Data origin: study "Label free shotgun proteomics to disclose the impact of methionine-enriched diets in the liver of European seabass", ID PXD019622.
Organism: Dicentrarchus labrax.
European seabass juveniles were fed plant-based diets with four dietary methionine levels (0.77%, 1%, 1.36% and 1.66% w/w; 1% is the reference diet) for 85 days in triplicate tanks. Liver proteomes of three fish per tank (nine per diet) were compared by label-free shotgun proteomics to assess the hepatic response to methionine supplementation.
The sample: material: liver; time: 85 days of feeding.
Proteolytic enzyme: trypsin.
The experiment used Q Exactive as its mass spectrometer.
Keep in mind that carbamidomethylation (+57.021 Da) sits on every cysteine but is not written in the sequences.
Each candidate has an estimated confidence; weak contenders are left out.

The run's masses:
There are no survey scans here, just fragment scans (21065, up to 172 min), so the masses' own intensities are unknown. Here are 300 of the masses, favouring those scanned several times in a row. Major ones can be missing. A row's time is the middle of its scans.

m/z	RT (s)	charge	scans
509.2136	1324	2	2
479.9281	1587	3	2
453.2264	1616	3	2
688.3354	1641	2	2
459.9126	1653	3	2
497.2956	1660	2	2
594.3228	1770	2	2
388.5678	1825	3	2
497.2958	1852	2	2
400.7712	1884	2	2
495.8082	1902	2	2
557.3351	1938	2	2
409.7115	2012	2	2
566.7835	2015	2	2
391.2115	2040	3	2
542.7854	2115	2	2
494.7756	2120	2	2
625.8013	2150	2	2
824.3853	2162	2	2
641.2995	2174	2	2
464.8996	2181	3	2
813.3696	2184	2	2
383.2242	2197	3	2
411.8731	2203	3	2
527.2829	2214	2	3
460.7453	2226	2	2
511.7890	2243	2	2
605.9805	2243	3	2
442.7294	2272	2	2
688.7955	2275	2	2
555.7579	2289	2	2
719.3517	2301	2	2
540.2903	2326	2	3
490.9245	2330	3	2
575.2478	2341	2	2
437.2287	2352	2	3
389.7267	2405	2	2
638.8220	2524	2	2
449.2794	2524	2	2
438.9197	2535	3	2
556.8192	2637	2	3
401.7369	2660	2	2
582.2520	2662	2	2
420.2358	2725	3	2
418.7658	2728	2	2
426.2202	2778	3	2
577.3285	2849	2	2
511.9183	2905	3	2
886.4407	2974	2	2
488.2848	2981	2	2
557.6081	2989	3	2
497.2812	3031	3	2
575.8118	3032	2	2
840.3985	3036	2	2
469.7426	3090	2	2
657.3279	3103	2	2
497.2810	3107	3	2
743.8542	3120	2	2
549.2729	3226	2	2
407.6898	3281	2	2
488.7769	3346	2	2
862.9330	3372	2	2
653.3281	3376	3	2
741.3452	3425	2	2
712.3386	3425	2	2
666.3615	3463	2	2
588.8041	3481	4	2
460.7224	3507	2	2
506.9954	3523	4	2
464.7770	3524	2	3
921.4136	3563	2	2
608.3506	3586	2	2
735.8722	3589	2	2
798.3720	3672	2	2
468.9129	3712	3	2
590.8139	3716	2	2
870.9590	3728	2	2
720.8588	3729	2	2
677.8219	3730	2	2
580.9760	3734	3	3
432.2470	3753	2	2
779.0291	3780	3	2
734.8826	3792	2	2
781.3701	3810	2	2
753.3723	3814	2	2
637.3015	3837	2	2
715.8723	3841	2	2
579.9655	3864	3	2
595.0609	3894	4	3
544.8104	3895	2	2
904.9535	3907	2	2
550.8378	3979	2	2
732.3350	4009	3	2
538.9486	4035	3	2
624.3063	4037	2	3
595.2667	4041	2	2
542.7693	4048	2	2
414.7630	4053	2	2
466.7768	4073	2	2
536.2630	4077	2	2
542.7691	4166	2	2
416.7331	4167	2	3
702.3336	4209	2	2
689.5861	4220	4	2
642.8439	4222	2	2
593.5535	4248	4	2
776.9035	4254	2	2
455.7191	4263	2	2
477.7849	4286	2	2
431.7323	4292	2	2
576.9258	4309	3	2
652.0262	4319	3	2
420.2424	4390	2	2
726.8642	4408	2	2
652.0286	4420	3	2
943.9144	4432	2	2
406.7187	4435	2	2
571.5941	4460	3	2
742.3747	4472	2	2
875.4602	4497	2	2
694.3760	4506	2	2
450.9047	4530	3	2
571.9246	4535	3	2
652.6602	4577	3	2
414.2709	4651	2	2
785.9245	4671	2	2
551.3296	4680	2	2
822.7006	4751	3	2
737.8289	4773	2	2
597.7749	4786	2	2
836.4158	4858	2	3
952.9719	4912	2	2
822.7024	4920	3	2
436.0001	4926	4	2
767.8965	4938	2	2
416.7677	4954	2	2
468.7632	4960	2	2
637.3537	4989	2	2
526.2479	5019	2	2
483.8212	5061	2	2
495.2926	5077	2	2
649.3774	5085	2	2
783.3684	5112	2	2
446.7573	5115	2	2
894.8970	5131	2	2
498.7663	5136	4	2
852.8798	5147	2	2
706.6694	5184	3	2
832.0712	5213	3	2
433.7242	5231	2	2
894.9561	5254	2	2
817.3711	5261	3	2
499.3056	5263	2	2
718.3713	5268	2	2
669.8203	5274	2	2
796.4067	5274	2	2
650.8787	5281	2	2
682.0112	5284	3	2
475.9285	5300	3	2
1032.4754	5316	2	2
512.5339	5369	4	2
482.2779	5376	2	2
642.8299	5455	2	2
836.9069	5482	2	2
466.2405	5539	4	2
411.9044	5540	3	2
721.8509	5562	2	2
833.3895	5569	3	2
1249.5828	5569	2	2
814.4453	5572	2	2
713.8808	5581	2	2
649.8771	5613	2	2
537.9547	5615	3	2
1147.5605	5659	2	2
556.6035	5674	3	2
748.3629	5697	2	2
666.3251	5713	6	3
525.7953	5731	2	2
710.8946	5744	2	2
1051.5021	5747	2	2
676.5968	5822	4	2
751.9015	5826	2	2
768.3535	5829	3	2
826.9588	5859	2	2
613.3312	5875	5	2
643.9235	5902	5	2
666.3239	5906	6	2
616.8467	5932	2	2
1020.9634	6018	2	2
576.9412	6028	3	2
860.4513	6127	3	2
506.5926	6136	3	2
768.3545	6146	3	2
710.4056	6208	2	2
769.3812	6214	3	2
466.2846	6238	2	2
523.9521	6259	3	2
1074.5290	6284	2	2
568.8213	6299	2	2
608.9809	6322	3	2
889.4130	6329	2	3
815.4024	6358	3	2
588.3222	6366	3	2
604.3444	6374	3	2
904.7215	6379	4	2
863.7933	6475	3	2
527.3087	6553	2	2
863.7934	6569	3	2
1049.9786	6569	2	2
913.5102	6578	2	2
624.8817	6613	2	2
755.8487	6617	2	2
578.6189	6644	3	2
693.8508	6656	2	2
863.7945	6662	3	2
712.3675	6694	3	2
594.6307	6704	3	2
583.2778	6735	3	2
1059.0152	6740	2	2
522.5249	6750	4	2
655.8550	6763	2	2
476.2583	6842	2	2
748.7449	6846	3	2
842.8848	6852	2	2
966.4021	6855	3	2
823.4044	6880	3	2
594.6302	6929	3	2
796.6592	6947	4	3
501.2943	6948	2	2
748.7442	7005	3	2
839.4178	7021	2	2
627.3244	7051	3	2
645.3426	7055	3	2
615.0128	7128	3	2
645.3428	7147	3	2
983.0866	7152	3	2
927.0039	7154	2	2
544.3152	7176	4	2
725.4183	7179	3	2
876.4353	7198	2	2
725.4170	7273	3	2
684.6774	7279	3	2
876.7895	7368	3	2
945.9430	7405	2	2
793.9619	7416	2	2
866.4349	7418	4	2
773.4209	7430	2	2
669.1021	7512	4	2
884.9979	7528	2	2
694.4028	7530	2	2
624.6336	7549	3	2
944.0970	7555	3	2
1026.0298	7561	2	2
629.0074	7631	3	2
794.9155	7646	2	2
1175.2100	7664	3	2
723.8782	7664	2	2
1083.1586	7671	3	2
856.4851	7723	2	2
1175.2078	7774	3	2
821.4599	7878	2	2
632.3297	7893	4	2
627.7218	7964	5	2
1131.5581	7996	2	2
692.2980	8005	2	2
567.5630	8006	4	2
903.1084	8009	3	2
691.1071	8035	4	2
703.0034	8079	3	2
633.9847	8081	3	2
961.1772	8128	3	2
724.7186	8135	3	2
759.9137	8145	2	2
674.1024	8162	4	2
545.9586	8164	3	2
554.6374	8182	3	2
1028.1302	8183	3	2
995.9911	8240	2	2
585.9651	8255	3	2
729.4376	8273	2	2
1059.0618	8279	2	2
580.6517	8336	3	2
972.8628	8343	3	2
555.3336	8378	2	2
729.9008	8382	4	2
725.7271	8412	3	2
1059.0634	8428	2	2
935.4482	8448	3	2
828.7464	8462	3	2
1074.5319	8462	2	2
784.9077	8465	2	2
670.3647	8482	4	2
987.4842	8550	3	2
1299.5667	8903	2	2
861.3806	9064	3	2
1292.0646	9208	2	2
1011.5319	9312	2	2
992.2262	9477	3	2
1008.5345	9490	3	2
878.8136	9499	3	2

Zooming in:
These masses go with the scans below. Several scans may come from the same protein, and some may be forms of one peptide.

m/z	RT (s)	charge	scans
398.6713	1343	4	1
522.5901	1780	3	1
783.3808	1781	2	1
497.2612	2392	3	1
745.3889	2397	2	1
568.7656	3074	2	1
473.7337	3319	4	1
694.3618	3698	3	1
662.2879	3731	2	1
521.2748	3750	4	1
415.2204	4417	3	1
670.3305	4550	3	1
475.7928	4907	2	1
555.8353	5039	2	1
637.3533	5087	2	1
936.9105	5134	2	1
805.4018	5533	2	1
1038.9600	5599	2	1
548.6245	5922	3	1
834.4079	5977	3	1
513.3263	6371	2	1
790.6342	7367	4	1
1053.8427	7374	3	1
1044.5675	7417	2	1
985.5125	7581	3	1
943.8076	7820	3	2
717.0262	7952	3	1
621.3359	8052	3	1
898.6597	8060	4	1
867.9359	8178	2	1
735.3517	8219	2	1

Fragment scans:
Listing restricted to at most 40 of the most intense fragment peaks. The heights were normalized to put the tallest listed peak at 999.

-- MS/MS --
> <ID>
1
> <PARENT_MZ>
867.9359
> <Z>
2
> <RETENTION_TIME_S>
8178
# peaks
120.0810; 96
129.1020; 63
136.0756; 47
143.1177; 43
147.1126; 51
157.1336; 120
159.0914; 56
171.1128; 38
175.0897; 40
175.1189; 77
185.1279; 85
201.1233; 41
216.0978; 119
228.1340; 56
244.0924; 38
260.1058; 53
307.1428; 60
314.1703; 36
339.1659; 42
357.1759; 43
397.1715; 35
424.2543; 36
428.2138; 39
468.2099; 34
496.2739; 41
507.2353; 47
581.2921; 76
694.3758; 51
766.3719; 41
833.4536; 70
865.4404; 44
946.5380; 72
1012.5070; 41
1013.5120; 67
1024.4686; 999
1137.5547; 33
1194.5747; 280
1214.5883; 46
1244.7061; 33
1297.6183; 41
First choice: ALENLGIPCFLGGMSR
ID confidence: 0.99
Source protein: 2-hydroxyacyl-CoA lyase 2 (A0A8C4EM05)
Explained peaks: {"y9": 1024.4686, "y11": 1194.5747, "a2": 157.1336, "internal EN-CO": 216.0978, "imm F": 120.0810, "b2": 185.1279, "y1": 175.1189, "b6-NH3": 581.2921, "internal NL": 228.1340, "b7-NH3": 694.3758, "y5": 507.2353, "internal LG-CO": 143.1177, "internal LEN": 357.1759, "internal LEN-H2O": 339.1659, "b4": 428.2138, "internal EN": 244.0924, "internal LG": 171.1128, "b3": 314.1703, "y10": 1137.5547}

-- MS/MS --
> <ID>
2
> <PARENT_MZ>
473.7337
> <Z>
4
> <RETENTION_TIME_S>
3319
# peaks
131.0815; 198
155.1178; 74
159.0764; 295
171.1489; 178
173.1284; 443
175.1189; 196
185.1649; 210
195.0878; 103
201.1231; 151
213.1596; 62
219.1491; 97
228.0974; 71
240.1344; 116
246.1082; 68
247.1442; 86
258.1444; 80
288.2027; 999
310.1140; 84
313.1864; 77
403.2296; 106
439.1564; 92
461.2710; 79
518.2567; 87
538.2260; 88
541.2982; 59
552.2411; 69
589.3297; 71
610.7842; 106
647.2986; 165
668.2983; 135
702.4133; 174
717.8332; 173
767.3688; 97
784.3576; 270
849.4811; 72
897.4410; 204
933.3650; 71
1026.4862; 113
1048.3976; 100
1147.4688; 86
First choice: TGSIVVDGHELHEDDLR
ID confidence: 0.99
Source protein: Isoleucine--tRNA ligase, cytoplasmic (iars1, A0A8C4EP23)
Explained peaks: {"y2": 288.2027, "internal SI-CO": 173.1284, "b2": 159.0764, "y6": 784.3576, "internal IV-CO": 185.1649, "y7": 897.4410, "a2": 131.0815, "y1": 175.1189, "y12++": 717.8332, "y5": 647.2986, "internal SI": 201.1231, "y11++": 668.2983, "internal GSI-H2O": 240.1344, "y8": 1026.4862, "y3": 403.2296, "y10++": 610.7842, "internal GH": 195.0878, "y13++": 767.3688, "internal DGHE": 439.1564, "y4": 518.2567, "internal DGH": 310.1140, "internal GSI": 258.1444, "b3-H2O": 228.0974, "b3": 246.1082, "internal IV": 213.1596}

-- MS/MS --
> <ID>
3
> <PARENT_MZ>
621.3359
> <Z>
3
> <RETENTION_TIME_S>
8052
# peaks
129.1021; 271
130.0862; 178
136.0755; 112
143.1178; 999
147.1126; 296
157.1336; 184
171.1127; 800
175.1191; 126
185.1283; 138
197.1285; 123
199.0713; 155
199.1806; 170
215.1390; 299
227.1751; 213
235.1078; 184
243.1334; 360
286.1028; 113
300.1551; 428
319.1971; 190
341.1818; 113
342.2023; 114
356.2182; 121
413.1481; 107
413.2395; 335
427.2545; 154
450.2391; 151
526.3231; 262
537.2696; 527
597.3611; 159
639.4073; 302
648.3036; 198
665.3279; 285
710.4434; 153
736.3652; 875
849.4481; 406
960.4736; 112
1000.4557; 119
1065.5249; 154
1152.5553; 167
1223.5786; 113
First choice: AVELLLASSEIAQSMTAK
ID confidence: 0.99
Source protein: 2-amino-3-ketobutyrate coenzyme A ligase, mitochondrial (gcat, A0A8P4GJ67)
Explained peaks: {"a2": 143.1178, "y7": 736.3652, "b2": 171.1127, "y5": 537.2696, "b3": 300.1551, "y8": 849.4481, "internal EL": 243.1334, "b4": 413.2395, "b6": 639.4073, "internal EL-CO": 215.1390, "y1": 147.1126, "y6": 665.3279, "y1-H2O": 129.1021, "b5": 526.3231, "internal LL": 227.1751, "y6-NH3": 648.3036, "y3": 319.1971, "internal LA-CO": 157.1336, "y1-NH3": 130.0862, "internal LL-CO": 199.1806, "y11": 1152.5553, "y10": 1065.5249, "b7": 710.4434, "y4": 450.2391, "internal LA": 185.1283, "internal ELL": 356.2182, "internal VEL": 342.2023, "y9-H2O": 960.4736}

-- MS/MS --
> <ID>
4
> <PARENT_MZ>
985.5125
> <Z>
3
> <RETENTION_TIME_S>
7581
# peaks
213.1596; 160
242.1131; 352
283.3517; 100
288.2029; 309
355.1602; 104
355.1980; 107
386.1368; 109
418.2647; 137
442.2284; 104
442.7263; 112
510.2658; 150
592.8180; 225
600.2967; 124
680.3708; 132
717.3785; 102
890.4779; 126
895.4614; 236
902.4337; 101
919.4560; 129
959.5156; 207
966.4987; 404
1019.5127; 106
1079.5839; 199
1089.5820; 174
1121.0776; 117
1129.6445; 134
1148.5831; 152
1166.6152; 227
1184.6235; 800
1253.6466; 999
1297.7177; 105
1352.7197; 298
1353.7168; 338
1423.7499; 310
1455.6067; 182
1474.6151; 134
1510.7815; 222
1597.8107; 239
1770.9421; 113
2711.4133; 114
First choice: not identified

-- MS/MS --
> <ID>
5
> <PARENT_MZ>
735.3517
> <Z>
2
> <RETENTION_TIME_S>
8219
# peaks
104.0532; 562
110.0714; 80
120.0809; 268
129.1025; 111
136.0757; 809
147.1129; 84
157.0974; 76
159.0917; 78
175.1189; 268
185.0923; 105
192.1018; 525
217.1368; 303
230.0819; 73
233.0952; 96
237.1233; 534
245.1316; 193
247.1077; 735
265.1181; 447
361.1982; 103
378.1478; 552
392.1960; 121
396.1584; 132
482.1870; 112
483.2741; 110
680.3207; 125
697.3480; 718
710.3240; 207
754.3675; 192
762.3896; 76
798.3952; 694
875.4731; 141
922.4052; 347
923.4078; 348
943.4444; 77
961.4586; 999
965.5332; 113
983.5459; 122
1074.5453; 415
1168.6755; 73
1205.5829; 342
First choice: YTMLYTPFFMR
ID confidence: 0.99
Source protein: Serine--tRNA ligase, cytoplasmic (sars1, A0A8P4GMJ5)
Explained peaks: {"y7": 961.4586, "imm Y": 136.0757, "b2-H2O": 247.1077, "y5": 697.3480, "y6": 798.3952, "imm M": 104.0532, "b3-H2O": 378.1478, "a2": 237.1233, "b2": 265.1181, "y8": 1074.5453, "y9": 1205.5829, "internal ML-CO": 217.1368, "imm F": 120.0809, "y1": 175.1189, "internal ML": 245.1316, "b3": 396.1584, "y5-NH3": 680.3207, "internal PFF": 392.1960, "internal TM": 233.0952, "y7-H2O": 943.4444}

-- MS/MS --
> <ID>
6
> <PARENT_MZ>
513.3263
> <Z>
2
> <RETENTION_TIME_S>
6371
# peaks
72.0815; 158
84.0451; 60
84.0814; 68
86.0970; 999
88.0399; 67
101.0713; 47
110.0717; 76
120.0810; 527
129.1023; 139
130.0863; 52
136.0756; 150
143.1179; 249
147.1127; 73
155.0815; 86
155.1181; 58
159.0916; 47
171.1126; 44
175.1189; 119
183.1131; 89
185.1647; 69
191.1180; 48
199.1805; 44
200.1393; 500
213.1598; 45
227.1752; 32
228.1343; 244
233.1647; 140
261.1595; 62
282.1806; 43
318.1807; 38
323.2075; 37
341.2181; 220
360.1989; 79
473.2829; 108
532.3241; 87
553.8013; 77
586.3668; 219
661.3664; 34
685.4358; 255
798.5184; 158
First choice: NLLVLLANR
ID confidence: 0.99
Source protein: Ubiquitin-like modifier-activating enzyme ATG7 (atg7, A0A8C4E6X8)
Explained peaks: {"imm L/I": 86.0970, "a2": 200.1393, "y6": 685.4358, "b2": 228.1343, "b3": 341.2181, "y5": 586.3668, "imm V": 72.0815, "y7": 798.5184, "y1": 175.1189, "y4": 473.2829, "y3": 360.1989, "internal LV-CO": 185.1647, "internal LV": 213.1598, "internal LL-CO": 199.1805, "b3-H2O": 323.2075, "internal LL": 227.1752}

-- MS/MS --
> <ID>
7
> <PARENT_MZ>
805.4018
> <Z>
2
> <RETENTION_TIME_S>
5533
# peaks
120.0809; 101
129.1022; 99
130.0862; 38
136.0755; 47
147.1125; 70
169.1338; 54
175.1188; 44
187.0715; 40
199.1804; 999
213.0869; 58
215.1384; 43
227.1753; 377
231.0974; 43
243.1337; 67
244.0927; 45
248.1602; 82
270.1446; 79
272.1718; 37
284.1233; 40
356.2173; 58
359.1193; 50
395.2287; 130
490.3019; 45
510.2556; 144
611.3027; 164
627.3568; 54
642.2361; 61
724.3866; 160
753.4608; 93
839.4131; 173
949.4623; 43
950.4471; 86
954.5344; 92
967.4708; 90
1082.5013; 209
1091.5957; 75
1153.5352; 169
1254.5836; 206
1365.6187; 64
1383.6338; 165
First choice: LIETADQDLTDFTK
ID confidence: 0.99
Source protein: Thiamine pyrophosphokinase 1 (TPK1, E6ZIH3)
Explained peaks: {"a2": 199.1804, "b2": 227.1753, "y9": 1082.5013, "y11": 1254.5836, "y7": 839.4131, "y10": 1153.5352, "y12": 1383.6338, "y5": 611.3027, "y6": 724.3866, "y4": 510.2556, "y3": 395.2287, "imm F": 120.0809, "y1-H2O": 129.1022, "y8": 967.4708, "y8-NH3": 950.4471, "y2": 248.1602, "y1": 147.1125, "internal IE": 243.1337, "y12-H2O": 1365.6187, "internal ET-H2O": 213.0869, "b3": 356.2173, "internal DQD": 359.1193, "internal DQ": 244.0927, "y8-H2O": 949.4623, "internal ET": 231.0974, "internal LT": 215.1384, "internal AD": 187.0715, "y1-NH3": 130.0862}

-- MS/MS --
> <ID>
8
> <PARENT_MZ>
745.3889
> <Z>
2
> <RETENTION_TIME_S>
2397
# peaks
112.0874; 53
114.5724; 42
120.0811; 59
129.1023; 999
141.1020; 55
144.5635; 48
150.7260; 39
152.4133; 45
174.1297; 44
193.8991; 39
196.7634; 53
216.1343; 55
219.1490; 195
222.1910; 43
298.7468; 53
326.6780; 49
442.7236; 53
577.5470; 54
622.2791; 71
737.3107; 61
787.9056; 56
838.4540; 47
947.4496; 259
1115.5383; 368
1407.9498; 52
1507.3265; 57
First choice: FVKPAPIDQEMSK
ID confidence: 0.90
Source protein: Serine--tRNA ligase, cytoplasmic (sars1, A0A8P4GMJ5)
Explained peaks: {"y1-H2O": 129.1023, "y10": 1115.5383, "y8": 947.4496, "a2": 219.1490, "y5": 622.2791, "y6": 737.3107, "imm F": 120.0811, "y2-H2O": 216.1343}

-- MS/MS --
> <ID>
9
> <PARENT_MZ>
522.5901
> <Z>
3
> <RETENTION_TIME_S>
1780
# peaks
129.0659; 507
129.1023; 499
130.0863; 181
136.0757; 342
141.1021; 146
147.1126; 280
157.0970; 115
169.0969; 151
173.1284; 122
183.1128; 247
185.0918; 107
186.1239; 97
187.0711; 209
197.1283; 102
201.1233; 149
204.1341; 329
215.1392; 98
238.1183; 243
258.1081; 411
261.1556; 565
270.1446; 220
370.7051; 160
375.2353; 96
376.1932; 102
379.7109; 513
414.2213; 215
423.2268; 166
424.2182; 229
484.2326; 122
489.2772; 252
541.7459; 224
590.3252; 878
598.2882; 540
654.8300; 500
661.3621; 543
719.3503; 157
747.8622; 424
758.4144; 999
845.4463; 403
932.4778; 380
First choice: AGELIDRGDNTYGGK
ID confidence: 0.99
Source protein: Sterol carrier protein 2 (scp2a, A0A8P4K8Q8)
Explained peaks: {"y3": 261.1556, "y11++": 598.2882, "b2": 129.0659, "y12++": 654.8300, "y1-H2O": 129.1023, "y14++": 747.8622, "b3": 258.1081, "imm Y": 136.0757, "y2": 204.1341, "y1": 147.1126, "y4": 424.2182, "y10++": 541.7459, "internal GE": 187.0711, "y1-NH3": 130.0863, "y13++": 719.3503, "y9++": 484.2326, "y2-H2O": 186.1239}
Further peaks fit a co-eluting peptide: LSSPATLNSR, 2+, precursor 523.29. Ions: b2 201.1233, y3 376.1932, y4 489.2772, y5 590.3252, y6 661.3621, y7 758.4144, y8 845.4463, y9 932.4778

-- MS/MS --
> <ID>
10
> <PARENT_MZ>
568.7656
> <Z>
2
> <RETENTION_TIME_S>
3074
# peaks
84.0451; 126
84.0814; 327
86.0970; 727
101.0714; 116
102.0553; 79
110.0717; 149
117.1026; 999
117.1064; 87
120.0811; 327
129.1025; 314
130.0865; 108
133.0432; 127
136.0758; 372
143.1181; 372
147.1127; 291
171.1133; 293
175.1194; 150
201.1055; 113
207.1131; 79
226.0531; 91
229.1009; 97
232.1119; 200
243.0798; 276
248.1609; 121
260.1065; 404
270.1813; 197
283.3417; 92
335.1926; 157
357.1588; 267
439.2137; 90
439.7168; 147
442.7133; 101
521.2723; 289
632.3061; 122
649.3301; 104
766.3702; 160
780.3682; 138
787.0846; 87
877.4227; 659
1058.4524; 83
First choice: VCPMQWSTK
ID confidence: 0.99
Source protein: aldose reductase (LOC127359131, A0A8P4G4T6)
Explained peaks: {"y7": 877.4227, "b2": 260.1065, "imm K-NH3": 84.0814, "y1-H2O": 129.1025, "y1": 147.1127, "y4": 521.2723, "b3": 357.1588, "a2": 232.1119, "y3": 335.1926, "y6": 780.3682, "imm C(cam)": 133.0432, "imm Q-NH3": 84.0451, "y5-NH3": 632.3061, "y2": 248.1609, "imm Q": 101.0714, "y1-NH3": 130.0865, "y5": 649.3301, "y7++": 439.2137}

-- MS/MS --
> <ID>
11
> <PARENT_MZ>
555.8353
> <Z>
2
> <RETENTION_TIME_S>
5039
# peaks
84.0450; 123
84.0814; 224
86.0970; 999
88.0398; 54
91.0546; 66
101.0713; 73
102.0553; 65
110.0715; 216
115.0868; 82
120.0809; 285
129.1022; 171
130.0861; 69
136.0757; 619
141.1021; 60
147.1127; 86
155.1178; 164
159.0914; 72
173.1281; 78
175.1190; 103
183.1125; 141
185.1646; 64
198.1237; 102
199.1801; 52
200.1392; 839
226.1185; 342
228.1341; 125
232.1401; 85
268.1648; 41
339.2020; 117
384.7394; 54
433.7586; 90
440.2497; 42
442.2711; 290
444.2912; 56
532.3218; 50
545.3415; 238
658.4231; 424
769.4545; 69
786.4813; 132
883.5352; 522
First choice: NIPQLTLVGR
ID confidence: 0.99
Source protein: Apolipoprotein Ba (apoba, A0A8C4DSJ0)
Explained peaks: {"imm L/I": 86.0970, "a2": 200.1392, "y8": 883.5352, "y6": 658.4231, "internal PQ": 226.1185, "y8++": 442.2711, "y5": 545.3415, "y7": 786.4813, "b2": 228.1341, "imm Q-NH3": 84.0450, "internal IPQ": 339.2020, "y1": 175.1190, "internal PQ-CO": 198.1237, "y8-NH3++": 433.7586, "y2": 232.1401, "imm Q": 101.0713, "y7-NH3": 769.4545, "y4": 444.2912, "y7-H2O++": 384.7394, "internal PQLT": 440.2497}

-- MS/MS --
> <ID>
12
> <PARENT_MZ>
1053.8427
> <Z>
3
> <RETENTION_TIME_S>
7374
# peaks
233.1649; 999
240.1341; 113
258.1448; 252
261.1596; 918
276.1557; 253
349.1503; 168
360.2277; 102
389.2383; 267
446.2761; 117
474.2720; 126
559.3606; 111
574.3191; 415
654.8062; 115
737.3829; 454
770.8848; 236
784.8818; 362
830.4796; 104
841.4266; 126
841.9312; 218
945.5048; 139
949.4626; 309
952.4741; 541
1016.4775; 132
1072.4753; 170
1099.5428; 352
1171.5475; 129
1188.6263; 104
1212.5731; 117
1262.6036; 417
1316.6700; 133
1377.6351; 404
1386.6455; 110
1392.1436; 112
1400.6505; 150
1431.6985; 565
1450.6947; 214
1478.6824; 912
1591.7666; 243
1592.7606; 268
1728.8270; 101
First choice: IFVGGLKDDIEEDHLTDYFSQYGQIEK
ID confidence: 0.99
Source protein: RRM domain-containing protein (A0A8C4DCM2)
Explained peaks: {"a2": 233.1649, "b2": 261.1596, "y12": 1478.6824, "b13": 1431.6985, "y8": 952.4741, "y6": 737.3829, "y10": 1262.6036, "y5": 574.3191, "y11": 1377.6351, "b14++": 784.8818, "y9": 1099.5428, "b17++": 949.4626, "y13 13C": 1592.7606, "y3": 389.2383, "y2": 276.1557, "y2-H2O": 258.1448, "y13": 1591.7666, "b15++ 13C": 841.9312, "internal QYG": 349.1503, "y24++": 1400.6505, "b9": 945.5048, "b12": 1316.6700, "b5": 474.2720, "b15++": 841.4266, "a5": 446.2761, "y24-NH3++": 1392.1436, "b8": 830.4796, "b3": 360.2277, "y14": 1728.8270}

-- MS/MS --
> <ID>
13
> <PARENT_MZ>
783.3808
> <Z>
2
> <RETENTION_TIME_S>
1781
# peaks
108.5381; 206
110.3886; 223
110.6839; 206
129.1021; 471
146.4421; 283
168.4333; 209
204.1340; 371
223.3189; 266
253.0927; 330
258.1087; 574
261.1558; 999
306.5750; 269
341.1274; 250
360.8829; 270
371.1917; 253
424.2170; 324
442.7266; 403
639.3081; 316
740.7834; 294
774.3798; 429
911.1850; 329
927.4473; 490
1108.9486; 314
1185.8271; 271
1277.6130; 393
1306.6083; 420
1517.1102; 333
The same neutral mass as scan 9, in a different charge state and at about the same time. The peaks in common include scan 9's b3, y2, y3 and y4.
First choice: AGELIDRGDNTYGGK
ID confidence: 0.90
Source protein: Sterol carrier protein 2 (scp2a, A0A8P4K8Q8)
Explained peaks: {"y3": 261.1558, "b3": 258.1087, "b9": 927.4473, "y1-H2O": 129.1021, "p-H2O++": 774.3798, "y2": 204.1340, "y4": 424.2170, "y6": 639.3081, "b4": 371.1917}

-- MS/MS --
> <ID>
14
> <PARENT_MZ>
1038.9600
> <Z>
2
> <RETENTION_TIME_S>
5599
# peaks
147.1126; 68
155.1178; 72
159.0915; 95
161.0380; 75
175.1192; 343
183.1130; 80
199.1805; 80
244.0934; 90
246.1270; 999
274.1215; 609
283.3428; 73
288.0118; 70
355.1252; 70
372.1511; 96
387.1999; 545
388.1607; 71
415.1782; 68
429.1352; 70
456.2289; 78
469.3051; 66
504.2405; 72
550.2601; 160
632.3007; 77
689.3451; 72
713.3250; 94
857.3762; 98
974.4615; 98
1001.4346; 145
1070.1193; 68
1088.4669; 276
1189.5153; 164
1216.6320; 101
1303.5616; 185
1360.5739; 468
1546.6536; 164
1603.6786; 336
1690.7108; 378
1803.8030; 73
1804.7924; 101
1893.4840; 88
First choice: CLISGWGNTSGSGSYYPDR
ID confidence: 0.99
Source protein: trypsin (LOC127366573, A0A8C4F9G2)
Explained peaks: {"a2": 246.1270, "b2": 274.1215, "b3": 387.1999, "y13": 1360.5739, "b16": 1690.7108, "y1": 175.1192, "y15": 1603.6786, "y10": 1088.4669, "y12": 1303.5616, "y11": 1189.5153, "y14": 1546.6536, "y4": 550.2601, "y9": 1001.4346, "y17 13C": 1804.7924, "y7": 857.3762, "imm W": 159.0915, "y5": 713.3250, "b4-H2O": 456.2289, "y17": 1803.8030, "internal SGWG": 388.1607}

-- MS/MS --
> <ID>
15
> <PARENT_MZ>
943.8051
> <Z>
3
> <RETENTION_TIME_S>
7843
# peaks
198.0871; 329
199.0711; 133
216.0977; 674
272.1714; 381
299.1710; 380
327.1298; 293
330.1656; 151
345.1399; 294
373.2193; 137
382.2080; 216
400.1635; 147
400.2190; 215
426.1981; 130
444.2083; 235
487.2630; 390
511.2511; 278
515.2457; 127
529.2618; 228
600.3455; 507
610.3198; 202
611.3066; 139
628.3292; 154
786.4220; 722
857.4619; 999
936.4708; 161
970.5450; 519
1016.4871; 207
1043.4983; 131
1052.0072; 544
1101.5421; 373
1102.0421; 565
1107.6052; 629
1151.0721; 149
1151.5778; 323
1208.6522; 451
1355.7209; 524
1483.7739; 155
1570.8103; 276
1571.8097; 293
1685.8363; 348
First choice: AINTEVVACSVDSQFTHLAWINTPR
ID confidence: 0.99
Source protein: thioredoxin-dependent peroxiredoxin (prdx4, A0A8J9RLU6)
Explained peaks: {"y7": 857.4619, "y6": 786.4220, "internal NT": 216.0977, "y9": 1107.6052, "y19++ 13C": 1102.0421, "y18++": 1052.0072, "y11": 1355.7209, "y8": 970.5450, "y5": 600.3455, "y10": 1208.6522, "y4": 487.2630, "y2": 272.1714, "b3": 299.1710, "y19++": 1101.5421, "y14": 1685.8363, "internal NT-H2O": 198.0871, "y20++ 13C": 1151.5778, "internal NTE": 345.1399, "internal NTE-H2O": 327.1298, "y13 13C": 1571.8097, "b5-H2O": 511.2511, "y13": 1570.8103, "internal NTEV": 444.2083, "b5": 529.2618, "b4-H2O": 382.2080, "b4": 400.2190, "y17++": 1016.4871, "b6-H2O": 610.3198, "y16++": 936.4708, "y12": 1483.7739, "b6": 628.3292, "internal TEV": 330.1656, "y20++": 1151.0721, "b6-NH3": 611.3066, "y3": 373.2193, "y18-NH3++": 1043.4983}

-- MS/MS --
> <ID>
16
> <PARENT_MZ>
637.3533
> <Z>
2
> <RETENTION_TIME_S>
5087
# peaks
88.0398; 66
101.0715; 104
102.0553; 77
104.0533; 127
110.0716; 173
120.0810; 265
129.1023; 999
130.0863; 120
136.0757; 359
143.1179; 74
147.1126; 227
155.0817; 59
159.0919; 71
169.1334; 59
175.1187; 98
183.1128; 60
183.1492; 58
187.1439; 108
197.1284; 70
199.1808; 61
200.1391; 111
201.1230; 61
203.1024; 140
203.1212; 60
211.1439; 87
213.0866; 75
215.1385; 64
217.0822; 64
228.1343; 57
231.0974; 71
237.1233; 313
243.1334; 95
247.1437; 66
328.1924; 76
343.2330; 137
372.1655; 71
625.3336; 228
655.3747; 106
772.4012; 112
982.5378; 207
First choice: YKPLFPYFAK
ID confidence: 0.90
Source protein: Isoleucine--tRNA ligase, cytoplasmic (iars1, A0A8C4EP23)
Explained peaks: {"y1-H2O": 129.1023, "imm Y": 136.0757, "imm F": 120.0810, "y5": 625.3336, "y1": 147.1126, "y8": 982.5378, "y1-NH3": 130.0863, "y6": 772.4012, "y2-H2O": 200.1391, "y2-NH3": 201.1230}

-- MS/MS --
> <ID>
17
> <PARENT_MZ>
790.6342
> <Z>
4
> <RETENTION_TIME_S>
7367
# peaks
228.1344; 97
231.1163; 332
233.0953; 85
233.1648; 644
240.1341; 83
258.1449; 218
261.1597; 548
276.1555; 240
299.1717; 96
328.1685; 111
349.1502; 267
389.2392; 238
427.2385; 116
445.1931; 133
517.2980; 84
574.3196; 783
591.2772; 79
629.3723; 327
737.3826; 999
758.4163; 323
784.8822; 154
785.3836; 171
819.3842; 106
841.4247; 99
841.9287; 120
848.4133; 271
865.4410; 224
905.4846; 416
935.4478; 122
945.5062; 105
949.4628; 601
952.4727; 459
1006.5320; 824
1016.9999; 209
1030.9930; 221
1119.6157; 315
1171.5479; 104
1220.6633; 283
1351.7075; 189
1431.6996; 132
Same neutral mass as scan 12, in a different charge state and at about the same time. Shared peaks include scan 12's b14++, b15++, b17++, y2, y3, y5, y6 and y8.
First choice: IFVGGLKDDIEEDHLTDYFSQYGQIEK
ID confidence: 0.99
Source protein: RRM domain-containing protein (A0A8C4DCM2)
Explained peaks: {"y6": 737.3826, "y5": 574.3196, "a2": 233.1648, "b17++": 949.4628, "b2": 261.1597, "y8": 952.4727, "y7-NH3": 848.4133, "internal QYG": 349.1502, "y2": 276.1555, "y3": 389.2392, "y7": 865.4410, "b18++": 1030.9930, "y2-H2O": 258.1449, "b14++ 13C": 785.3836, "b14++": 784.8822, "b13": 1431.6996, "y8-NH3": 935.4478, "b15++ 13C": 841.9287, "b9": 945.5062, "b15++": 841.4247, "internal GGL": 228.1344, "internal GQI": 299.1717, "y4": 517.2980}

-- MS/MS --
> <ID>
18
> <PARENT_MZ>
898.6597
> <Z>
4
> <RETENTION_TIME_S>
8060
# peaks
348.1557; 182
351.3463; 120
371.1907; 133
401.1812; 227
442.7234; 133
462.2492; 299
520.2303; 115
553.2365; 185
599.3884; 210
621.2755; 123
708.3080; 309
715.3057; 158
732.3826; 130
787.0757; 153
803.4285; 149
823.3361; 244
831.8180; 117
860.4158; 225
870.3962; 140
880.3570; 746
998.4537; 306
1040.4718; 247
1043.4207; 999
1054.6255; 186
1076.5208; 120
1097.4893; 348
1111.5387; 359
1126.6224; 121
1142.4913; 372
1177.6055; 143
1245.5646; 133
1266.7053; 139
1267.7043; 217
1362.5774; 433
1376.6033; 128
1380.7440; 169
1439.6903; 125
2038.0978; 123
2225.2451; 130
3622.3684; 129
First choice: EAGQNALADAGIPYSAIEQACVGYVYGDSTCGQR
ID confidence: 0.90
Source protein: Sterol carrier protein 2 (scp2a, A0A8P4K8Q8)
Explained peaks: {"y9": 1043.4207, "y8": 880.3570, "y12": 1362.5774, "y10": 1142.4913, "b12": 1111.5387, "y6": 708.3080, "b11": 998.4537, "y7": 823.3361, "b6-H2O": 553.2365, "internal PYS": 348.1557, "b9": 870.3962, "internal IEQ": 371.1907, "y5": 621.2755, "y4": 520.2303}

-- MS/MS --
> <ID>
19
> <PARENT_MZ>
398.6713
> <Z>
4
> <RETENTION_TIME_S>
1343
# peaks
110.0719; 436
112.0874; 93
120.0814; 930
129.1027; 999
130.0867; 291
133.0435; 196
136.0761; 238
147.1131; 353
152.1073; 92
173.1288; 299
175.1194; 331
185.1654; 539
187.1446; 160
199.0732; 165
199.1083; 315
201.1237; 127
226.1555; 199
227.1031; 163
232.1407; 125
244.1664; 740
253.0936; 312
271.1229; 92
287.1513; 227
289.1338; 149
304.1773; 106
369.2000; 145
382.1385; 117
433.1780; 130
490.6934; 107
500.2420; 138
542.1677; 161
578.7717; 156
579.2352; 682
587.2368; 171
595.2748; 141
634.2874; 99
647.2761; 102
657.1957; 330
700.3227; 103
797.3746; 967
First choice: FRCDIDCEHDPK
ID confidence: 0.90
Source protein: Alpha-galactosidase (LOC127367896, A0A8C4EKG7)
Explained peaks: {"y1-H2O": 129.1027, "imm F": 120.0814, "y2": 244.1664, "b4": 579.2352, "imm H": 110.0719, "y1": 147.1131, "y1-NH3": 130.0867, "b2-NH3": 287.1513, "y2-H2O": 226.1555, "imm C(cam)": 133.0435, "internal DCEH": 542.1677, "internal EHD": 382.1385, "b2": 304.1773, "imm R-NH3": 112.0874}

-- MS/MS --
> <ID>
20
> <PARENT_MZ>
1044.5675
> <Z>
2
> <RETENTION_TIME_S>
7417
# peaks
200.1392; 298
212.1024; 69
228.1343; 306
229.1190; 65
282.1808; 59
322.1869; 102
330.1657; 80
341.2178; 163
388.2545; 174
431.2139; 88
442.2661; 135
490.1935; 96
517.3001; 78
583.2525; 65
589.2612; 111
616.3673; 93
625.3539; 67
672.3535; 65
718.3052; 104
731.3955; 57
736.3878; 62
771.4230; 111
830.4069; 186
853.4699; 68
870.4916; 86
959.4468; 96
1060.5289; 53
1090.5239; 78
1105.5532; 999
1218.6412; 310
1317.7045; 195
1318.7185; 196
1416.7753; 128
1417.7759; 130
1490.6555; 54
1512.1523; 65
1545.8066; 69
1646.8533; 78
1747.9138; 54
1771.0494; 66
First choice: NILTTEVVIPNYDVEAGIK
ID confidence: 0.99
Source protein: Apolipoprotein Ba (apoba, A0A8C4DSJ0)
Explained peaks: {"y10": 1105.5532, "y11": 1218.6412, "b2": 228.1343, "a2": 200.1392, "y12 13C": 1318.7185, "y12": 1317.7045, "y4": 388.2545, "b3": 341.2178, "b4": 442.2661, "y13 13C": 1417.7759, "y13": 1416.7753, "b7": 771.4230, "internal PNYDV": 589.2612, "internal PNYDVE": 718.3052, "internal PNYD": 490.1935, "y6": 616.3673, "internal TTEV": 431.2139, "b8": 870.4916, "internal TEV": 330.1657, "y15": 1646.8533, "y5": 517.3001, "y14": 1545.8066, "internal PN": 212.1024, "b8-NH3": 853.4699, "internal EV": 229.1190, "b6": 672.3535, "y7": 731.3955, "y16": 1747.9138}

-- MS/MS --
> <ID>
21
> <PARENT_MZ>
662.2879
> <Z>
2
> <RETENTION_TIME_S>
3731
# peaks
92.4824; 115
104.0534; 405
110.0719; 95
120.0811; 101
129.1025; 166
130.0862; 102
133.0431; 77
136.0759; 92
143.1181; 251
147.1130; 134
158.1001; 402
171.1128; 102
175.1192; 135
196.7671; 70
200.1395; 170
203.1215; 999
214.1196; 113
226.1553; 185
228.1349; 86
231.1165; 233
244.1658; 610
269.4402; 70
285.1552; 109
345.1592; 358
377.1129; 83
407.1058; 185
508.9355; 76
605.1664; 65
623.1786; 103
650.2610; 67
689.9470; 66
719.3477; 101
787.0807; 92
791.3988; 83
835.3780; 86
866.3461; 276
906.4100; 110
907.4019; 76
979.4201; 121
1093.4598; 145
First choice: MVNLSECMDPK
ID confidence: 0.99
Source protein: Ubiquitin-like modifier-activating enzyme ATG7 (atg7, A0A8C4E6X8)
Explained peaks: {"a2": 203.1215, "y2": 244.1658, "imm M": 104.0534, "b3": 345.1592, "y7": 866.3461, "b2": 231.1165, "y2-H2O": 226.1553, "internal CMD": 407.1058, "internal NL-CO": 200.1395, "y1-H2O": 129.1025, "y9": 1093.4598, "y1": 147.1130, "y8": 979.4201, "internal VN": 214.1196, "y1-NH3": 130.0862, "internal NL": 228.1349, "internal SEC": 377.1129, "imm C(cam)": 133.0431, "y5": 650.2610}

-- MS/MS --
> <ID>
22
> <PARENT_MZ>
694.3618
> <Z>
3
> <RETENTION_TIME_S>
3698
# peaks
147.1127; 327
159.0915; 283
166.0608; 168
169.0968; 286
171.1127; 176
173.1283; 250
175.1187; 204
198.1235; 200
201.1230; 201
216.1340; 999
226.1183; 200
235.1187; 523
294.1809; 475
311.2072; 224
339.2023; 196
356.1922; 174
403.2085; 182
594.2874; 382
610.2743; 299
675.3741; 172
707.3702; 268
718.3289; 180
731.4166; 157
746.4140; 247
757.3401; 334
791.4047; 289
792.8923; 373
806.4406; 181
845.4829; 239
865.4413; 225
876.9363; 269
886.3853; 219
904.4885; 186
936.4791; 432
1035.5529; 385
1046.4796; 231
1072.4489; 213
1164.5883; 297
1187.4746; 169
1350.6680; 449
First choice: ISKPAPHWEGTAVINGEFK
ID confidence: 0.90
Source protein: thioredoxin-dependent peroxiredoxin (prdx4, A0A8J9RLU6)
Explained peaks: {"internal SK": 216.1340, "internal PH": 235.1187, "y2": 294.1809, "y12": 1350.6680, "y10": 1035.5529, "y5": 594.2874, "y14++": 792.8923, "y1": 147.1127, "y11": 1164.5883, "internal PA": 169.0968, "imm W": 159.0915, "y16++": 876.9363, "y6": 707.3702, "a2": 173.1283, "b3-H2O": 311.2072, "b2": 201.1230, "internal SK-H2O": 198.1235, "internal PAPH": 403.2085, "y7": 806.4406, "internal PAPHWE": 718.3289, "internal AV": 171.1127, "b7": 731.4166}

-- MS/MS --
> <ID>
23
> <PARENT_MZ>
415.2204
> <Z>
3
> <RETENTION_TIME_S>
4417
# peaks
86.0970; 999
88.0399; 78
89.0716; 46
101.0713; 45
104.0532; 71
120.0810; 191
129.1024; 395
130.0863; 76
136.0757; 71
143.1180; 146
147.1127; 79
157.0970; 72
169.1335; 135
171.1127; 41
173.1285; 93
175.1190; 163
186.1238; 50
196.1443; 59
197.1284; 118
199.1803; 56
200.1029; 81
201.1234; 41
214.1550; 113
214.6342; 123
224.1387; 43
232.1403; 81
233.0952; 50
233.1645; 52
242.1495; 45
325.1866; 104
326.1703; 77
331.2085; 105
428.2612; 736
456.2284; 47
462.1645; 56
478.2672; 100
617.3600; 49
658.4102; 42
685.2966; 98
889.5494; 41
First choice: QITMNDLPVGR
ID confidence: 0.99
Source protein: thioredoxin-dependent peroxiredoxin (prdx4, A0A8J9RLU6)
Explained peaks: {"imm L/I": 86.0970, "y4": 428.2612, "internal VG-CO": 129.1024, "y1": 175.1190, "internal PV-CO": 169.1335, "y4++": 214.6342, "internal PV": 197.1284, "a2": 214.1550, "y3": 331.2085, "b3-H2O": 325.1866, "b6-H2O": 685.2966, "y2": 232.1403, "imm D": 88.0399, "b3-NH3": 326.1703, "internal VG": 157.0970, "imm M": 104.0532, "internal TMND": 462.1645, "internal TM": 233.0952, "b4-H2O": 456.2284, "b2": 242.1495, "a1": 101.0713, "b2-H2O": 224.1387}

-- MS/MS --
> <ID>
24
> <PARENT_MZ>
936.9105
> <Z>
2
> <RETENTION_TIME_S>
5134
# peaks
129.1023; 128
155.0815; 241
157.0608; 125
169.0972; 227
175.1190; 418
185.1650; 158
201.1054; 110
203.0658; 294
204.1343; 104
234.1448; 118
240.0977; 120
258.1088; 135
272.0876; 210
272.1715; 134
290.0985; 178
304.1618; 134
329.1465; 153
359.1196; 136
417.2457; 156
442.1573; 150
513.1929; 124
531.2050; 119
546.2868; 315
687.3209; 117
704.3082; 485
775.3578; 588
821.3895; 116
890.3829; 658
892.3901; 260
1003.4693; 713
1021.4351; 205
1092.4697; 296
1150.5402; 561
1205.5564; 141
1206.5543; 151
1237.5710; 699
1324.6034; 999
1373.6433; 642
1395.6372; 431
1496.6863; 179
First choice: SDSSTASSFLDNDELER
ID confidence: 0.99
Source protein: RNA binding motif protein 39b (LOC127377285, A0A8C4HCT9)
Explained peaks: {"y11": 1324.6034, "y8": 1003.4693, "y10": 1237.5710, "y7": 890.3829, "y6": 775.3578, "y9": 1150.5402, "y12": 1395.6372, "y1": 175.1190, "y4": 546.2868, "b2": 203.0658, "b3-H2O": 272.0876, "y13": 1496.6863, "b3": 290.0985, "y3": 417.2457, "b4-H2O": 359.1196, "y2": 304.1618, "b6-H2O": 531.2050}

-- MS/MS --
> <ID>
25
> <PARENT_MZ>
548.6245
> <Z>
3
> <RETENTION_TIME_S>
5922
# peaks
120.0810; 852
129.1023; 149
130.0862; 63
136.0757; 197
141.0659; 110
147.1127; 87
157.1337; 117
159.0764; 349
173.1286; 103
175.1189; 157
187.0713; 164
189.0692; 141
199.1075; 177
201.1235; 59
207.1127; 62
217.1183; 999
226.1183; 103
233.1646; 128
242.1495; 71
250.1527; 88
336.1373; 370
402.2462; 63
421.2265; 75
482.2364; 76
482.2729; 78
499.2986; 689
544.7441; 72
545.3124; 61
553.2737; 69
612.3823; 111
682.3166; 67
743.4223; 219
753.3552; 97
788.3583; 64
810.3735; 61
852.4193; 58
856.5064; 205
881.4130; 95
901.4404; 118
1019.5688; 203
First choice: DATSIHYLMLPQVR
ID confidence: 0.99
Source protein: Isoleucine--tRNA ligase, cytoplasmic (iars1, A0A8C4EP23)
Explained peaks: {"y4": 499.2986, "a2": 159.0764, "y6": 743.4223, "y7": 856.5064, "y8": 1019.5688, "imm Y": 136.0757, "b2": 187.0713, "y1": 175.1189, "b8": 901.4404, "y5": 612.3823, "y4++": 250.1527, "y4-NH3": 482.2729, "b7": 788.3583, "y3": 402.2462}

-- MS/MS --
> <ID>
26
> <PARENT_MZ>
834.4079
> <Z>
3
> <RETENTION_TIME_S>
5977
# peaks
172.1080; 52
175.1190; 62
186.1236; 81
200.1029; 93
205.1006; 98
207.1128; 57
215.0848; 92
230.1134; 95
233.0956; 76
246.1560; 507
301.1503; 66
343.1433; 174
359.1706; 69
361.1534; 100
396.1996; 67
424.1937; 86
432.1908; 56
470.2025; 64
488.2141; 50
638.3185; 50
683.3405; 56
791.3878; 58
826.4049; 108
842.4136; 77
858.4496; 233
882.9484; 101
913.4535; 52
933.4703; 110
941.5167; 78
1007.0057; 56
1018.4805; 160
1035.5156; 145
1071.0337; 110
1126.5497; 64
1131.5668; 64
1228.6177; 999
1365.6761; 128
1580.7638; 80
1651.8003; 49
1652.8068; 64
First choice: MTQAGFTIAGSAHPICPVMLGDAR
ID confidence: 0.99
Source protein: 2-amino-3-ketobutyrate coenzyme A ligase, mitochondrial (gcat, A0A8P4GJ67)
Explained peaks: {"y11": 1228.6177, "y2": 246.1560, "y8": 858.4496, "b3-H2O": 343.1433, "y9": 1018.4805, "y20++": 1035.5156, "y12": 1365.6761, "y18++": 933.4703, "y16++": 826.4049, "y17++": 882.9484, "b3": 361.1534, "a2": 205.1006, "internal TQ": 230.1134, "internal QA": 200.1029, "b2-H2O": 215.0848, "y15": 1580.7638, "b2": 233.0956, "internal TQA": 301.1503, "y10": 1131.5668, "y22-NH3++": 1126.5497, "y16 13C": 1652.8068, "y1": 175.1190, "y12++": 683.3405, "b4": 432.1908, "y19++": 1007.0057, "internal QA-CO": 172.1080, "y16": 1651.8003}

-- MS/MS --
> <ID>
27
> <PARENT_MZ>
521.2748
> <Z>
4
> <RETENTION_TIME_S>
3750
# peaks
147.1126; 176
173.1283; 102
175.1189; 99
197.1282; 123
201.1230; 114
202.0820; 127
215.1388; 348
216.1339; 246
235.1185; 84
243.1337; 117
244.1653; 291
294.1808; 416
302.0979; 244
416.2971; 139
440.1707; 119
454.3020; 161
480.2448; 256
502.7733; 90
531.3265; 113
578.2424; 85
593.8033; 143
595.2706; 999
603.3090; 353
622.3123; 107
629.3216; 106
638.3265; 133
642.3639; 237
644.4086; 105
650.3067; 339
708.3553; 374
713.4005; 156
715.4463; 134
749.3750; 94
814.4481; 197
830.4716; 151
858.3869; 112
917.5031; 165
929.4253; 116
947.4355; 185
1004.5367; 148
Compared with scan 22, this peptide measures about 1.01 Da heavier. The peaks in common include scan 22's b2, y1 and y2.
First choice: ISKPAPHWEGTAVIN(+0.98)GEFK
ID confidence: 0.90
Source protein: thioredoxin-dependent peroxiredoxin (prdx4, A0A8J9RLU6)
Explained peaks: {"y5": 595.2706, "y2": 294.1808, "y6": 708.3553, "y4": 480.2448, "internal SK": 216.1339, "internal N(+0.98)GE": 302.0979, "y1": 147.1126, "b8": 917.5031, "b11-H2O++": 593.8033, "b12++": 638.3265, "b2": 201.1230, "b12-H2O++": 629.3216, "a2": 173.1283, "y5-NH3": 578.2424, "internal PH": 235.1185}

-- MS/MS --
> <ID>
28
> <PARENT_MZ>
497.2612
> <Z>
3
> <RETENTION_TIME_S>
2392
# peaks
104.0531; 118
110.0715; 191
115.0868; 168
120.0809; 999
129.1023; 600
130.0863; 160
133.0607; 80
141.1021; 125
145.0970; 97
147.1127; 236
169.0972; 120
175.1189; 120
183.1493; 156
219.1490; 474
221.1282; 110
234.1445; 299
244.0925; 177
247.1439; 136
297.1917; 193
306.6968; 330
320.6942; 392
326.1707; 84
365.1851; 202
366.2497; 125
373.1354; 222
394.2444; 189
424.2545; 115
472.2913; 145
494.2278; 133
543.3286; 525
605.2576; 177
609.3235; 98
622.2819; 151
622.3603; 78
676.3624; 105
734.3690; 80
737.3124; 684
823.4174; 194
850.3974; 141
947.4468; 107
Same neutral mass as scan 8, in a different charge state and at about the same time. Recurring here: that scan's y5, y6 and y8.
First choice: FVKPAPIDQEMSK
ID confidence: 0.99
Source protein: Serine--tRNA ligase, cytoplasmic (sars1, A0A8P4GMJ5)
Explained peaks: {"imm F": 120.0809, "y6": 737.3124, "y1-H2O": 129.1023, "b5": 543.3286, "a2": 219.1490, "b6++": 320.6942, "y2": 234.1445, "y1": 147.1127, "internal DQE": 373.1354, "y3": 365.1851, "internal KPA": 297.1917, "internal KPAP": 394.2444, "y5-NH3": 605.2576, "internal DQ": 244.0925, "y1-NH3": 130.0863, "y5": 622.2819, "b4": 472.2913, "y7": 850.3974, "b2": 247.1439, "y4": 494.2278, "internal PA-CO": 141.1021, "internal PA": 169.0972, "imm M": 104.0531, "y8": 947.4468, "internal PID": 326.1707}

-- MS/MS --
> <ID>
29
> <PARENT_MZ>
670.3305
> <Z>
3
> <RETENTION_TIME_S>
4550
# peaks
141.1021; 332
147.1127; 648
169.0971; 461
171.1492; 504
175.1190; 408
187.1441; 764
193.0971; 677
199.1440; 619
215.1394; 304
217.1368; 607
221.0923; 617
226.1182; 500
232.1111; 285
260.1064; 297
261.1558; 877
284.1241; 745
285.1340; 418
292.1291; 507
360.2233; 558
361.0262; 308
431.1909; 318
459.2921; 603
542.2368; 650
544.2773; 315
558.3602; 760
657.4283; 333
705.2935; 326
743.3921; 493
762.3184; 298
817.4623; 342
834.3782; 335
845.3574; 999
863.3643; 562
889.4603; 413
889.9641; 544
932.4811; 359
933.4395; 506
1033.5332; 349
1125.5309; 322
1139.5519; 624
First choice: HFEQYGTLTDCVVVVNK
ID confidence: 0.99
Source protein: RRM domain-containing protein (A0A8C4DCM2)
Explained peaks: {"b7-H2O": 845.3574, "y2": 261.1558, "internal TL-CO": 187.1441, "y5": 558.3602, "internal YG-CO": 193.0971, "b4": 542.2368, "y1": 147.1127, "internal VV": 199.1440, "internal YG": 221.0923, "y4": 459.2921, "b7": 863.3643, "y3": 360.2233, "internal QY": 292.1291, "internal VV-CO": 171.1492, "b2": 285.1340, "y8": 932.4811, "y9": 1033.5332, "y7": 817.4623, "y6": 657.4283, "b5": 705.2935, "internal TL": 215.1394, "b6": 762.3184, "internal CV": 260.1064, "internal CV-CO": 232.1111}

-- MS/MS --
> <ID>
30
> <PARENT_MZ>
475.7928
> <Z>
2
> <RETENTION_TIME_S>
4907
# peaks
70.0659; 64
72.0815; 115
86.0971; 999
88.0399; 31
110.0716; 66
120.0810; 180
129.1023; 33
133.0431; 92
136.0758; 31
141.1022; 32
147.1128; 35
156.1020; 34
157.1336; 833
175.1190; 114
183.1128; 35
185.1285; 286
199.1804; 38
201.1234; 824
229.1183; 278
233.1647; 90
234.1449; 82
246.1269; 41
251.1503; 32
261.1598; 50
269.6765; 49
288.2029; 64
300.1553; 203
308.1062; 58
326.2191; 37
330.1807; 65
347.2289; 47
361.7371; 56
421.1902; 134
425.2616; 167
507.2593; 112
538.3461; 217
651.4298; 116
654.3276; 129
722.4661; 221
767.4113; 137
First choice: DIALLHLR
ID confidence: 0.99
Source protein: Prothrombin (f2, A0A8C4GZK5)
Explained peaks: {"imm L/I": 86.0971, "internal IA-CO": 157.1336, "a2": 201.1234, "internal IA": 185.1285, "b2": 229.1183, "y6": 722.4661, "y4": 538.3461, "b3": 300.1553, "y3": 425.2616, "y5": 651.4298, "y1": 175.1190, "imm H": 110.0716, "y2": 288.2029, "y6++": 361.7371, "y4-NH3++": 261.1598, "y4++": 269.6765, "y5++": 326.2191, "internal LH": 251.1503, "a1": 88.0399}

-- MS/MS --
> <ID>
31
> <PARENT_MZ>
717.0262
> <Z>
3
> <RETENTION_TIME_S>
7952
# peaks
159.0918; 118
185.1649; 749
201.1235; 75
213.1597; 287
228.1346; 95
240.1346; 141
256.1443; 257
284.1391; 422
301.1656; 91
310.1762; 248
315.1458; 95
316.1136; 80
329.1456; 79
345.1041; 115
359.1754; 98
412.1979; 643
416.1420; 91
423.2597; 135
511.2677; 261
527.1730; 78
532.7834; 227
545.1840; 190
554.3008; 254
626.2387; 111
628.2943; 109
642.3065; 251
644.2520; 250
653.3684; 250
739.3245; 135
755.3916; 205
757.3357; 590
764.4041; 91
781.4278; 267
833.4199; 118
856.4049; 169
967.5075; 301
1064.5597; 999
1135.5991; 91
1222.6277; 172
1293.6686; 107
First choice: IVGGDDAEVASAPWQVMLYK
ID confidence: 0.99
Source protein: Prothrombin (f2, A0A8C4GZK5)
Explained peaks: {"y8": 1064.5597, "a2": 185.1649, "internal PWQ": 412.1979, "b8": 757.3357, "internal PW": 284.1391, "y7": 967.5075, "b2": 213.1597, "y6": 781.4278, "internal PWQV": 511.2677, "internal PW-CO": 256.1443, "y4": 554.3008, "internal PWQVM": 642.3065, "y5": 653.3684, "y2": 310.1762, "y8++": 532.7834, "internal PWQVML": 755.3916, "y10": 1222.6277, "b9": 856.4049, "y3": 423.2597, "b8-H2O": 739.3245, "imm W": 159.0918, "internal GGDD": 345.1041, "b7": 628.2943, "y11": 1293.6686, "internal QVM": 359.1754, "internal WQ": 315.1458, "internal QV": 228.1346, "y6-NH3": 764.4041, "y9": 1135.5991, "internal DAE": 316.1136, "internal VGGD": 329.1456}

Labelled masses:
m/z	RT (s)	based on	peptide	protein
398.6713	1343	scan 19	FRCDIDCEHDPK	Alpha-galactosidase (A0A8C4EKG7)
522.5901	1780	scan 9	AGELIDRGDNTYGGK	scp2a
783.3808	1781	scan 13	AGELIDRGDNTYGGK	scp2a
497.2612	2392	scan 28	FVKPAPIDQEMSK	sars1
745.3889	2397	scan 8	FVKPAPIDQEMSK	sars1
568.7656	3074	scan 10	VCPMQWSTK	aldose reductase (A0A8P4G4T6)
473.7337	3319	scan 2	TGSIVVDGHELHEDDLR	iars1
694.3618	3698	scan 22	ISKPAPHWEGTAVINGEFK	prdx4
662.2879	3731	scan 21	MVNLSECMDPK	atg7
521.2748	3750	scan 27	ISKPAPHWEGTAVIN(+0.98)GEFK	prdx4
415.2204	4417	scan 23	QITMNDLPVGR	prdx4
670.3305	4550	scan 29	HFEQYGTLTDCVVVVNK	RRM domain-containing protein (A0A8C4DCM2)
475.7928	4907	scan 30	DIALLHLR	Prothrombin (A0A8C4GZK5)
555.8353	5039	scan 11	NIPQLTLVGR	apoba
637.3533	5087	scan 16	YKPLFPYFAK	iars1
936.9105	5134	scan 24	SDSSTASSFLDNDELER	RNA binding motif protein 39b (A0A8C4HCT9)
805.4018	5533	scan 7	LIETADQDLTDFTK	TPK1
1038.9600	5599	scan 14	CLISGWGNTSGSGSYYPDR	trypsin (A0A8C4F9G2)
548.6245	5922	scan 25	DATSIHYLMLPQVR	iars1
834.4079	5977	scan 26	MTQAGFTIAGSAHPICPVMLGDAR	gcat
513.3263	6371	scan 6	NLLVLLANR	atg7
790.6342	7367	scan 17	IFVGGLKDDIEEDHLTDYFSQYGQIEK	RRM domain-containing protein (A0A8C4DCM2)
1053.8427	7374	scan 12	IFVGGLKDDIEEDHLTDYFSQYGQIEK	RRM domain-containing protein (A0A8C4DCM2)
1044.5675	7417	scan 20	NILTTEVVIPNYDVEAGIK	apoba
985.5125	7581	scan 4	unknown	-
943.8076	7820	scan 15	AINTEVVACSVDSQFTHLAWINTPR	prdx4
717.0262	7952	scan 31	IVGGDDAEVASAPWQVMLYK	Prothrombin (A0A8C4GZK5)
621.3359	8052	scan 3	AVELLLASSEIAQSMTAK	gcat
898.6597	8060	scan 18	EAGQNALADAGIPYSAIEQACVGYVYGDSTCGQR	scp2a
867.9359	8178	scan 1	ALENLGIPCFLGGMSR	2-hydroxyacyl-CoA lyase 2 (A0A8C4EM05)
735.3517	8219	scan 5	YTMLYTPFFMR	sars1

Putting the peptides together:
- Scans 2, 16 and 25: 3 peptides of Isoleucine--tRNA ligase, cytoplasmic (iars1, A0A8C4EP23). These scans cover residues 285-294, 793-806 and 926-942 of its 1223 residues.
- Scans 3 and 26: 2 peptides of 2-amino-3-ketobutyrate coenzyme A ligase, mitochondrial (gcat, A0A8P4GJ67). These scans cover residues 317-334 and 342-365 of its 427 residues.
- Scans 5, 8 and 28: 2 peptides of Serine--tRNA ligase, cytoplasmic (sars1, A0A8P4GMJ5). These scans cover residues 225-235 and 475-487 of its 521 residues.
- Scans 6 and 21: 2 peptides of Ubiquitin-like modifier-activating enzyme ATG7 (atg7, A0A8C4E6X8). These scans cover residues 250-258 and 319-329 of its 720 residues.
- Scans 9, 13 and 18: 2 peptides of Sterol carrier protein 2 (scp2a, A0A8P4K8Q8). These scans cover residues 36-69 and 322-336 of its 547 residues.
- Scans 11 and 20: 2 peptides of Apolipoprotein Ba (apoba, A0A8C4DSJ0). These scans cover residues 1048-1066 and 1090-1099 of its 4412 residues.
- Scans 12, 17 and 29: 2 peptides of RRM domain-containing protein (A0A8C4DCM2). These scans cover residues 79-95 and 153-179 of its 357 residues.
- Scans 15, 22, 23 and 27: 3 peptides of thioredoxin-dependent peroxiredoxin (prdx4, A0A8J9RLU6). These scans cover residues 73-91, 132-156 and 205-215 of its 263 residues.
- Scans 30 and 31: 2 peptides of Prothrombin (f2, A0A8C4GZK5). These scans cover residues 358-377 and 456-463 of its 619 residues.